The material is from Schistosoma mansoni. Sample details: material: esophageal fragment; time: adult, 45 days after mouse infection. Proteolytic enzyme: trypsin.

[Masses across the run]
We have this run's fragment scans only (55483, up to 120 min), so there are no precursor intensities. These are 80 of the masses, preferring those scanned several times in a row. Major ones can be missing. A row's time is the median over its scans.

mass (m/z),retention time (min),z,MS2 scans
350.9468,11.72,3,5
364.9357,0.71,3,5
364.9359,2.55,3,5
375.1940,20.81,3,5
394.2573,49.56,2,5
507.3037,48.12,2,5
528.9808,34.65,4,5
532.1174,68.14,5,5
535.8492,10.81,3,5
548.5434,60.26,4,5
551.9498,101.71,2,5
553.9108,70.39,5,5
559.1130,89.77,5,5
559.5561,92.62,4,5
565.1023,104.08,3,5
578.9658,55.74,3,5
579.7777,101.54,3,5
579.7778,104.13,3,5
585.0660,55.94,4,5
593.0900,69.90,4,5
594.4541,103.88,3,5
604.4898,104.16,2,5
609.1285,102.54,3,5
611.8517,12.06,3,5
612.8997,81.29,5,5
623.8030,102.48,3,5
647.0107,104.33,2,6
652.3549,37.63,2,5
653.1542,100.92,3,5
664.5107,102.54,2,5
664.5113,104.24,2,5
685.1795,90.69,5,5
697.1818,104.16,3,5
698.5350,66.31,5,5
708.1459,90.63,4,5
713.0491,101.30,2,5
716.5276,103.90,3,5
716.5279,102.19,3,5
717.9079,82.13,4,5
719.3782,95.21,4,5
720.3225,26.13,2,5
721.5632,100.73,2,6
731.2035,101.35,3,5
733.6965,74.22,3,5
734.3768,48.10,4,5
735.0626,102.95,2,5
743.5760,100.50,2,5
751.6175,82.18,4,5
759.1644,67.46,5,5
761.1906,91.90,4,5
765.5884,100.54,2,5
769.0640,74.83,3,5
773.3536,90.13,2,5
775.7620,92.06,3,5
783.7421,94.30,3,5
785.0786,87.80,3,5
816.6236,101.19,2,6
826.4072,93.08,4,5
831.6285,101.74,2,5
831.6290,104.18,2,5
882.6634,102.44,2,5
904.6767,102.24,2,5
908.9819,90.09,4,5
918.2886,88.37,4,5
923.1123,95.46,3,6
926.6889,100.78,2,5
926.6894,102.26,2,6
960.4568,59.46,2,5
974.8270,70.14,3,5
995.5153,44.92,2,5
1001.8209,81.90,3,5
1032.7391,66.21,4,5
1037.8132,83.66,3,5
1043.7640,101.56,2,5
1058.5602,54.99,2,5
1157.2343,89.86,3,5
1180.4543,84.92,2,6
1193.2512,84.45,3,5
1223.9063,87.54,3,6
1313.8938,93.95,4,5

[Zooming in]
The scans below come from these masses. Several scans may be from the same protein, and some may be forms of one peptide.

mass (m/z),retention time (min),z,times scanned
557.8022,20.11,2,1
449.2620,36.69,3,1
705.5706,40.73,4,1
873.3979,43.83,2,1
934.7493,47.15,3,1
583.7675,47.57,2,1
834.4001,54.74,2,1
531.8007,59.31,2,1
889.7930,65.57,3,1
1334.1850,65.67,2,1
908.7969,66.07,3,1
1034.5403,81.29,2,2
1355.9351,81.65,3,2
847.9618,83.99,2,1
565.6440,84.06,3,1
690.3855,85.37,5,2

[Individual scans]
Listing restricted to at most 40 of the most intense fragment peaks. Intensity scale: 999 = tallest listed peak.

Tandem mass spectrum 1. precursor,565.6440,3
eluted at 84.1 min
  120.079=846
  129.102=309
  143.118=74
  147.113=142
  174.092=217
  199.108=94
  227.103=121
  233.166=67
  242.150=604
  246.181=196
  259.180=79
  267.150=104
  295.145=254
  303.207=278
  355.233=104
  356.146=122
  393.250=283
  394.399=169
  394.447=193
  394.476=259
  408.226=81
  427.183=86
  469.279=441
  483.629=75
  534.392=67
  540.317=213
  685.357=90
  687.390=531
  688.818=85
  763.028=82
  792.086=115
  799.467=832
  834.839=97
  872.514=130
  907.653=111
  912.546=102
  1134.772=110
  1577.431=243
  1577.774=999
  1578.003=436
What each peak is: imm F = 120.08, y_1-H2O = 129.10, y_1 = 147.11, b_2 = 242.15, y_2 = 246.18, b_3 = 355.23, internal PEE = 356.15, y_3 = 393.25, internal LFF = 408.23, internal PEEA = 427.18, b_4 = 469.28, y_4 = 540.32, y_5 = 687.39
Candidate: IQLNPEEALFFFVK, 99%

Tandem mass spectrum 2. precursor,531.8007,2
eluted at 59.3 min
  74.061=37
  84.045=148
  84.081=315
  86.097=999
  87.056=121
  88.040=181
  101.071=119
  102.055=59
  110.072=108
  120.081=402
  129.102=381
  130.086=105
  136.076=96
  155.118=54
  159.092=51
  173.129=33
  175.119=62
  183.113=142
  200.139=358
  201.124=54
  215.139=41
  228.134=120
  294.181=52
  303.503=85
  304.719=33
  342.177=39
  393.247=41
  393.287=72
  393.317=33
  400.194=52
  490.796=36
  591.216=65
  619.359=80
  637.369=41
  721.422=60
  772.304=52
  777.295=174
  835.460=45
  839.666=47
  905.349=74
What each peak is: imm K-NH3 = 84.08, imm L/I = 86.10, a_1 = 87.06, imm F = 120.08, y_1-H2O = 129.10, y_1-NH3 = 130.09, internal SL-CO = 173.13, internal SL-H2O = 183.11, a_2 = 200.14, internal SL = 201.12, b_2 = 228.13, y_2 = 294.18, b_3 = 342.18, y_6 = 721.42, y_7 = 835.46
Candidate: NLNLNSLFK, 90%

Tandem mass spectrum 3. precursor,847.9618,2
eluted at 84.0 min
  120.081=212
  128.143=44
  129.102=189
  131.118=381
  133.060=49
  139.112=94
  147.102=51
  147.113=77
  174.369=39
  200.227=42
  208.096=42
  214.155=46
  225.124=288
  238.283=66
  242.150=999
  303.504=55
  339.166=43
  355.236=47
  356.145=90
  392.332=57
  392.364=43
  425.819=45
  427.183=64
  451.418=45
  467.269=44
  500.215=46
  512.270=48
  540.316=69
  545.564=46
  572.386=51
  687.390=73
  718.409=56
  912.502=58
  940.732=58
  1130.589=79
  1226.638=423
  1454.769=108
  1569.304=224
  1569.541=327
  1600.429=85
The same neutral mass as scan 1, in a different charge state and at about the same time. The peaks in common include that scan's b_2, b_3, y_1, y_4 and y_5.
What each peak is: imm F = 120.08, y_1-H2O = 129.10, y_1 = 147.11, a_2 = 214.16, b_2-NH3 = 225.12, b_2 = 242.15, b_3 = 355.24, internal PEE = 356.15, internal PEEA = 427.18, y_4 = 540.32, y_5 = 687.39, y_10 = 1226.64
Candidate: IQLNPEEALFFFVK, 90%

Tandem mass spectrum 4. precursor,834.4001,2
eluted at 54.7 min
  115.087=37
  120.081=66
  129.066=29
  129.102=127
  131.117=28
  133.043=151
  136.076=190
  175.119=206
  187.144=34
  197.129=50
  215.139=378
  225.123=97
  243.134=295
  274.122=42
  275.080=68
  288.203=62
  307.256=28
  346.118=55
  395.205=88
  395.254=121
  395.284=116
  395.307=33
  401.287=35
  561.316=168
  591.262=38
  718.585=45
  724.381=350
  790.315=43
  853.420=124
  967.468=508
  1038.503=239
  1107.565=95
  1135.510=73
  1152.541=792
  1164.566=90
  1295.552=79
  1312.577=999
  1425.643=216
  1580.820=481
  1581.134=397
What each peak is: imm C(cam) = 133.04, imm Y = 136.08, y_1 = 175.12, a_2 = 215.14, b_2-H2O = 225.12, b_2 = 243.13, internal IC[Carbamidomethyl] = 274.12, internal C[Carbamidomethyl]N = 275.08, y_2 = 288.20, internal C[Carbamidomethyl]NA = 346.12, y_3 = 401.29, y_4 = 561.32, y_5 = 724.38, y_6 = 853.42, y_7 = 967.47, y_8 = 1038.50, y_9-NH3 = 1135.51, y_9 = 1152.54, y_10-NH3 = 1295.55, y_10 = 1312.58
Candidate: ELIC[Carbamidomethyl]NANEYC[Carbamidomethyl]LLR, 99%

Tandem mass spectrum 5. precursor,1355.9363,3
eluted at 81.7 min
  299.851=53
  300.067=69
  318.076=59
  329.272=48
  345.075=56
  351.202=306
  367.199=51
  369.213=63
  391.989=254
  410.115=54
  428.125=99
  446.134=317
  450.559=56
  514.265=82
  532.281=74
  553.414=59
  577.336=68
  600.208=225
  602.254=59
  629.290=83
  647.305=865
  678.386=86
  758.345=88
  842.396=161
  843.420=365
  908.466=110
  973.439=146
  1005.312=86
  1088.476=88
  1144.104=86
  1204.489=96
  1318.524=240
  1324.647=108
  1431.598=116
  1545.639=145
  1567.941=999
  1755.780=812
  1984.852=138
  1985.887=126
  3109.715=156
What each peak is: no assignments
Candidate: unidentified

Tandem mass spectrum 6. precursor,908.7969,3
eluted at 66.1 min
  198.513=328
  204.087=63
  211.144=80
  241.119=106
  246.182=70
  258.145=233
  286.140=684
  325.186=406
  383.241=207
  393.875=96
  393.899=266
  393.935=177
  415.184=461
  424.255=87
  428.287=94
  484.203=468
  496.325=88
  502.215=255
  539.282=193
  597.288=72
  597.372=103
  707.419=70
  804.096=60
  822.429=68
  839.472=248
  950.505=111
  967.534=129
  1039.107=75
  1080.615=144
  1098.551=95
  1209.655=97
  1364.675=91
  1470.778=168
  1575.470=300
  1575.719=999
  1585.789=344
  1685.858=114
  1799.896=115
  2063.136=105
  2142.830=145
What each peak is: internal PI = 211.14, y_2 = 246.18, a_2 = 258.15, b_2 = 286.14, internal PIN = 325.19, y_3 = 383.24, b_3 = 415.18, internal PINV = 424.26, b_4-H2O = 484.20, y_4 = 496.33, b_4 = 502.22, internal PINVD = 539.28, b_5-H2O = 597.29, y_5 = 597.37, y_6-H2O = 707.42, y_7 = 839.47, y_8-NH3 = 950.51, y_8 = 967.53, y_9 = 1080.62, y_10 = 1209.66, y_12 = 1470.78, y_13 = 1585.79
Candidate: [Carbamidomethyl]-LDESLTPINVDFNELQNQTLHVK, 75%

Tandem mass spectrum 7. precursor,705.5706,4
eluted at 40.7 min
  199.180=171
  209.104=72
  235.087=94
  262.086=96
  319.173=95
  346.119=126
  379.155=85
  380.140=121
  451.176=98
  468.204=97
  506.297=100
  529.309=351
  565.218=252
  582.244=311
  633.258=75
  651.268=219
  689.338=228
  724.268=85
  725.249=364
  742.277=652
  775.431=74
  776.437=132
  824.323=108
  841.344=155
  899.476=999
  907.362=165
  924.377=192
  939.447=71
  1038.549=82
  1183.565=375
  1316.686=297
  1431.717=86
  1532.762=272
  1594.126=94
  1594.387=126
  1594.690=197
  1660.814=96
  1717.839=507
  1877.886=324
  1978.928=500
What each peak is: internal HA = 209.10, internal TC[Carbamidomethyl] = 262.09, y_3 = 319.17, internal ANC[Carbamidomethyl] = 346.12, b_3-H2O = 379.16, b_3-NH3 = 380.14, b_4-NH3 = 451.18, b_4 = 468.20, y_5 = 529.31, b_5-NH3 = 565.22, b_5 = 582.24, y_6 = 689.34, b_6-H2O = 724.27, b_6-NH3 = 725.25, b_6 = 742.28, b_7-NH3 = 824.32, b_7 = 841.34, y_8 = 899.48, b_8-H2O = 924.38, y_16^2 = 939.45, y_9-NH3 = 1038.55, y_11 = 1316.69, y_12 = 1431.72, y_13 = 1532.76, y_14 = 1660.81, y_15 = 1717.84, y_16 = 1877.89, y_17 = 1978.93
Candidate: QMHANC[Carbamidomethyl]VTC[Carbamidomethyl]GQTDNFRPIC[Carbamidomethyl]PIGSR, 99%

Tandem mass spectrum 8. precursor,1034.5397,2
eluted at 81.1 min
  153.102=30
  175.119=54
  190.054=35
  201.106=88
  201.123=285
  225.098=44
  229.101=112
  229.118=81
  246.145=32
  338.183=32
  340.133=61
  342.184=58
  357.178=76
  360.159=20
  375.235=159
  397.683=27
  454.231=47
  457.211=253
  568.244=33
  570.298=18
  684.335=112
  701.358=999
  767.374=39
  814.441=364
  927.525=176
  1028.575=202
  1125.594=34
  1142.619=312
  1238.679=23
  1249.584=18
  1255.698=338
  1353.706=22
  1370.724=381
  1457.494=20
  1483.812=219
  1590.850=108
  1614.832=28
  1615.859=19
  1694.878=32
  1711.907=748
What each peak is: y_1 = 175.12, internal PM-CO = 201.11, a_2 = 201.12, internal PM = 229.10, b_2 = 229.12, internal PML = 342.18, b_3 = 357.18, internal MLD = 360.16, y_3 = 375.24, b_4 = 454.23, internal PMLD = 457.21, b_5-NH3 = 568.24, internal PMLDL = 570.30, y_6-NH3 = 684.34, y_6 = 701.36, y_7 = 814.44, y_8 = 927.53, y_9 = 1028.58, y_10-NH3 = 1125.59, y_10 = 1142.62, y_11-NH3 = 1238.68, y_11 = 1255.70, y_12-NH3 = 1353.71, y_12 = 1370.72, y_13 = 1483.81, y_15-NH3 = 1694.88, y_15 = 1711.91
Candidate: DIQPMLDLNTLLPNDLSR, 99%

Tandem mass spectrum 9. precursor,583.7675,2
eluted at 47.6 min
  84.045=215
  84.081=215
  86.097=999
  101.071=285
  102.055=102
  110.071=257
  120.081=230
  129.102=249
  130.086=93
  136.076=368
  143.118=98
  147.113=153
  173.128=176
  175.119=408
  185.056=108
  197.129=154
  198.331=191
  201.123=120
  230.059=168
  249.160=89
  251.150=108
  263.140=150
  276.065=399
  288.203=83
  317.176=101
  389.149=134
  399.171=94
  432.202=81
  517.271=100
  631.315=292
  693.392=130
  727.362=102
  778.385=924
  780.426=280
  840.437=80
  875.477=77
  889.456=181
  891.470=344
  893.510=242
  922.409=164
What each peak is: imm L/I = 86.10, imm F = 120.08, y_1 = 175.12, b_2 = 276.07, b_3 = 389.15, y_4 = 517.27, y_5 = 631.32, y_6 = 778.39, y_7 = 891.47
Candidate: C[Carbamidomethyl]DIFNNLDR, 99%

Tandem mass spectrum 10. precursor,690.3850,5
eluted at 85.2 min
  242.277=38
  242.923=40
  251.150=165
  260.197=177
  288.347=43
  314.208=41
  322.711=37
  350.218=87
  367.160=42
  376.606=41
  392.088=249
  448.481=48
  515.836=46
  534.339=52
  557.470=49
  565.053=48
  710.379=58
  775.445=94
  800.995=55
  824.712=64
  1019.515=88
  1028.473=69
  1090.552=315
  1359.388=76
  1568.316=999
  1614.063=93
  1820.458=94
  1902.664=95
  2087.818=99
What each peak is: no assignments
Candidate: no peptide assigned

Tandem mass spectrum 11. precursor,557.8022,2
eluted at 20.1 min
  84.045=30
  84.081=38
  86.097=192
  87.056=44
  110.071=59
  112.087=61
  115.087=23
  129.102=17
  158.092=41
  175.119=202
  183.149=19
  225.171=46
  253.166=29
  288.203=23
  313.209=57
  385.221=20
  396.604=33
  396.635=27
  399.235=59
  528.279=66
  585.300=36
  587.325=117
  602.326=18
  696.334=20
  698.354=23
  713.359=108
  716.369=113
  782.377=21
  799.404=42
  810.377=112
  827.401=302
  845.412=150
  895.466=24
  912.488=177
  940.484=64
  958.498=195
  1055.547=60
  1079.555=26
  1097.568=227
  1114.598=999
What each peak is: imm E-H2O = 84.05, imm L/I = 86.10, imm N = 87.06, imm R-NH3 = 112.09, y_1-NH3 = 158.09, y_1 = 175.12, b_2-NH3 = 253.17, y_2 = 288.20, y_3-NH3 = 385.22, b_3 = 399.24, b_4 = 528.28, b_5 = 585.30, y_5 = 587.33, b_6-NH3 = 696.33, y_6-H2O = 698.35, b_6 = 713.36, y_6 = 716.37, a_7 = 799.40, b_7-NH3 = 810.38, b_7 = 827.40, y_7 = 845.41, a_8 = 912.49, b_8 = 940.48, y_8 = 958.50, precursor = 1114.60
Candidate: RLEEGQNIR, 99%

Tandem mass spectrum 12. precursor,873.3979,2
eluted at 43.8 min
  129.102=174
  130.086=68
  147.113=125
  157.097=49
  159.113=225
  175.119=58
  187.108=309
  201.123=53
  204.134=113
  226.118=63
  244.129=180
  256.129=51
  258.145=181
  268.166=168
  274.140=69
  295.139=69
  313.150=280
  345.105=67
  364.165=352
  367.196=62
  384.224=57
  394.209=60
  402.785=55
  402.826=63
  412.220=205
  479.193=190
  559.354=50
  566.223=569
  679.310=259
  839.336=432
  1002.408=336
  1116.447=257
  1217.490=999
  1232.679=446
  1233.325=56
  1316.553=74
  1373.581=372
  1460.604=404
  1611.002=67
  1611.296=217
What each peak is: y_1-H2O = 129.10, y_1-NH3 = 130.09, y_1 = 147.11, internal GV = 157.10, a_2 = 159.11, b_2 = 187.11, internal VT = 201.12, y_2 = 204.13, internal VSG-H2O = 226.12, internal VSG = 244.13, internal SVS-H2O = 256.13, internal GVT = 258.15, b_3-H2O = 268.17, internal SVS = 274.14, y_3 = 364.17, b_5-H2O = 412.22, y_4 = 479.19, y_5 = 566.22, y_6 = 679.31, y_7 = 839.34, y_8 = 1002.41, y_9 = 1116.45, y_10 = 1217.49, y_11 = 1316.55, y_12 = 1373.58, y_13 = 1460.60
Candidate: VSVSGVTNYC[Carbamidomethyl]LSDC[Carbamidomethyl]GK, 99%

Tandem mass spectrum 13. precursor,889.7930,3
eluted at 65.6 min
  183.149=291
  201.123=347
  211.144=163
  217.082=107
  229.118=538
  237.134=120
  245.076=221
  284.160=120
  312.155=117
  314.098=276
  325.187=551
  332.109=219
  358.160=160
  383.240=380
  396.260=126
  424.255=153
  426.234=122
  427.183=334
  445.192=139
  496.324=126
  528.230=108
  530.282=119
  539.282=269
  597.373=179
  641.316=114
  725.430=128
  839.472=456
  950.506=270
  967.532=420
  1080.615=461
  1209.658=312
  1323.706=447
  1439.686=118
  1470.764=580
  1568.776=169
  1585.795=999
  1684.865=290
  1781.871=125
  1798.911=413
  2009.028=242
What each peak is: internal PI-CO = 183.15, a_2 = 201.12, internal PI = 211.14, internal ES = 217.08, b_2 = 229.12, internal HV = 237.13, internal DE = 245.08, internal DES-H2O = 314.10, internal PIN = 325.19, internal DES = 332.11, b_3 = 358.16, y_3 = 383.24, internal PINV = 424.26, internal TPIN = 426.23, b_4-H2O = 427.18, b_4 = 445.19, y_4 = 496.32, internal PINVD = 539.28, y_5 = 597.37, b_6-H2O = 641.32, y_6 = 725.43, y_7 = 839.47, y_8-NH3 = 950.51, y_8 = 967.53, y_9 = 1080.62, y_10 = 1209.66, y_11 = 1323.71, y_12 = 1470.76, y_13-NH3 = 1568.78, y_13 = 1585.80, y_14 = 1684.87, y_15-NH3 = 1781.87, y_15 = 1798.91, y_17 = 2009.03
Candidate: LDESLTPINVDFNELQNQTLHVK, 99%

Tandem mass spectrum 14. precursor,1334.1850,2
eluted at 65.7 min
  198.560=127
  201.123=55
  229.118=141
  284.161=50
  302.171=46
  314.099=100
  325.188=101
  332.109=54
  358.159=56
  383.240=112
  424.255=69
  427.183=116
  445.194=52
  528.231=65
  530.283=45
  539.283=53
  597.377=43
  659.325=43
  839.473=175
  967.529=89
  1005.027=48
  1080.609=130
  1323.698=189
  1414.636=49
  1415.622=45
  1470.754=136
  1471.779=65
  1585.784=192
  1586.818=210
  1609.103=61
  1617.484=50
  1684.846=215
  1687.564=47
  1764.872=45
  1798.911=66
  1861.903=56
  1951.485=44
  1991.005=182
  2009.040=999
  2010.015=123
Same neutral mass as scan 13, at another charge and at about the same time. The peaks in common include that scan's y_8, y_9, y_11, y_12, y_13, y_14, y_15 and y_17.
What each peak is: a_2 = 201.12, b_2 = 229.12, internal SLT-H2O = 284.16, internal SLT = 302.17, internal DES-H2O = 314.10, internal PIN = 325.19, internal DES = 332.11, b_3 = 358.16, y_3 = 383.24, internal PINV = 424.26, b_4-H2O = 427.18, b_4 = 445.19, internal PINVD = 539.28, y_5 = 597.38, b_6 = 659.33, y_7 = 839.47, y_8 = 967.53, y_17^2 = 1005.03, y_9 = 1080.61, y_11 = 1323.70, y_12 = 1470.75, y_13 = 1585.78, y_14 = 1684.85, y_15 = 1798.91, y_17-H2O = 1991.01, y_17 = 2009.04
Candidate: LDESLTPINVDFNELQNQTLHVK, 99%

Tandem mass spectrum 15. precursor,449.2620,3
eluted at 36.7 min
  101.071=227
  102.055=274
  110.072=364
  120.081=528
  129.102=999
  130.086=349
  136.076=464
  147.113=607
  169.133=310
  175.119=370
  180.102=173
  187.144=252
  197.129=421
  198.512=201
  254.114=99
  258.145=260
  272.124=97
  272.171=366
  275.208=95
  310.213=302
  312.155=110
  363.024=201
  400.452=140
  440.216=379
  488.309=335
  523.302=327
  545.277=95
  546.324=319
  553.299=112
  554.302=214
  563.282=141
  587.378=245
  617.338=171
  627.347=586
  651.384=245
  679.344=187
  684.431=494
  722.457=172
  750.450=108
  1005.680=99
What each peak is: imm E = 102.06, y_1-H2O = 129.10, y_1-NH3 = 130.09, imm Y = 136.08, y_1 = 147.11, internal PSS-H2O = 254.11, y_2-H2O = 258.15, internal PSS = 272.12, internal PVI = 310.21, y_4 = 488.31, b_5-H2O = 545.28, b_5 = 563.28, y_5 = 587.38, y_6 = 684.43
Candidate: KYPSSVPVIVEK, 90%

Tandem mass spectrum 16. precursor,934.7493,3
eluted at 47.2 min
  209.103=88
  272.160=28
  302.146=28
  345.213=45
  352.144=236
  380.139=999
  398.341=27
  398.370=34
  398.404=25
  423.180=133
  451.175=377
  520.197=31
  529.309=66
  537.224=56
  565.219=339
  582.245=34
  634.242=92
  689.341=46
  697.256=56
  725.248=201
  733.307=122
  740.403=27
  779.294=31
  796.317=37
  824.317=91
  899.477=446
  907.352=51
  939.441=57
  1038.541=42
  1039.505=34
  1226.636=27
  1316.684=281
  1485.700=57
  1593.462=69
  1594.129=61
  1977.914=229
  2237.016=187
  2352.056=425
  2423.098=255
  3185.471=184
Relative to scan 7, the neutral mass is about 17.03 Da lighter. The peaks in common include scan 7's y_5, y_6, y_8, y_11 and y_16^2. Moved by the same mass: that scan's b_4 to 451.18, b_5 to 565.22, b_6 to 725.25, b_7 to 824.32.
What each peak is: internal HA = 209.10, y_3-NH3 = 302.15, a_3 = 352.14, b_3 = 380.14, a_4 = 423.18, b_4 = 451.18, y_5 = 529.31, a_5 = 537.22, b_5 = 565.22, y_6 = 689.34, a_6 = 697.26, b_6 = 725.25, a_7 = 796.32, b_7 = 824.32, y_8 = 899.48, b_8-H2O = 907.35, y_16^2 = 939.44, y_9-NH3 = 1038.54, y_18^2 = 1039.51, y_11 = 1316.68, y_20 = 2352.06, y_21 = 2423.10
Candidate: [Gln->pyro-Glu]-QMHANC[Carbamidomethyl]VTC[Carbamidomethyl]GQTDNFRPIC[Carbamidomethyl]PIGSR, 90%

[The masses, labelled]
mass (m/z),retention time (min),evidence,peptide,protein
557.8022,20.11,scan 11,RLEEGQNIR,Putative gaba(A) receptor-associated protein (G4V6Z2)
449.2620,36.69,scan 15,KYPSSVPVIVEK,Putative gaba(A) receptor-associated protein (G4V6Z2)
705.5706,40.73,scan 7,QMHANC[Carbamidomethyl]VTC[Carbamidomethyl]GQTDNFRPIC[Carbamidomethyl]PIGSR,carbonic anhydrase (G4VP62)
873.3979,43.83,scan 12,VSVSGVTNYC[Carbamidomethyl]LSDC[Carbamidomethyl]GK,Dipeptidyl-peptidase 9 (S09 family) (A0A5K4ELC1)
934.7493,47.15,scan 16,[Gln->pyro-Glu]-QMHANC[Carbamidomethyl]VTC[Carbamidomethyl]GQTDNFRPIC[Carbamidomethyl]PIGSR,carbonic anhydrase (G4VP62)
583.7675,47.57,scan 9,C[Carbamidomethyl]DIFNNLDR,Dipeptidyl-peptidase 9 (S09 family) (A0A5K4ELC1)
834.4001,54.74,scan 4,ELIC[Carbamidomethyl]NANEYC[Carbamidomethyl]LLR,Putative follistatin (A0A3Q0KKK5)
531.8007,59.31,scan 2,NLNLNSLFK,Putative follistatin (A0A3Q0KKK5)
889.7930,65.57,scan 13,LDESLTPINVDFNELQNQTLHVK,carbonic anhydrase (G4VP62)
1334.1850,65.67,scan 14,LDESLTPINVDFNELQNQTLHVK,carbonic anhydrase (G4VP62)
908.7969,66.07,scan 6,[Carbamidomethyl]-LDESLTPINVDFNELQNQTLHVK (uncertain),"carbonic anhydrase (G4VP62), if the peptide is right"
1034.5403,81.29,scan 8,DIQPMLDLNTLLPNDLSR,carbonic anhydrase (G4VP62)
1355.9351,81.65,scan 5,unlabelled,-
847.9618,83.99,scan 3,IQLNPEEALFFFVK,Putative gaba(A) receptor-associated protein (G4V6Z2)
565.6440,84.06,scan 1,IQLNPEEALFFFVK,Putative gaba(A) receptor-associated protein (G4V6Z2)
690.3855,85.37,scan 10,unlabelled,-

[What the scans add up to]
- Scans 1, 3, 11 and 15: 3 peptides of Putative gaba(A) receptor-associated protein (G4V6Z2). These scans cover residues 14-22, 24-35 and 68-81 of its 124 residues.
- Scans 2 and 4: 2 peptides of Putative follistatin (A0A3Q0KKK5). These scans cover residues 201-209 and 295-307 of its 521 residues.
- Scans 7, 8, 13, 14 and 16: 3 peptides of carbonic anhydrase (G4VP62). These scans cover residues 38-60, 171-188 and 226-249 of its 257 residues. Scan 6 may belong here too.
- Scans 9 and 12: 2 peptides of Dipeptidyl-peptidase 9 (S09 family) (A0A5K4ELC1). These scans cover residues 117-132 and 678-686 of its 987 residues.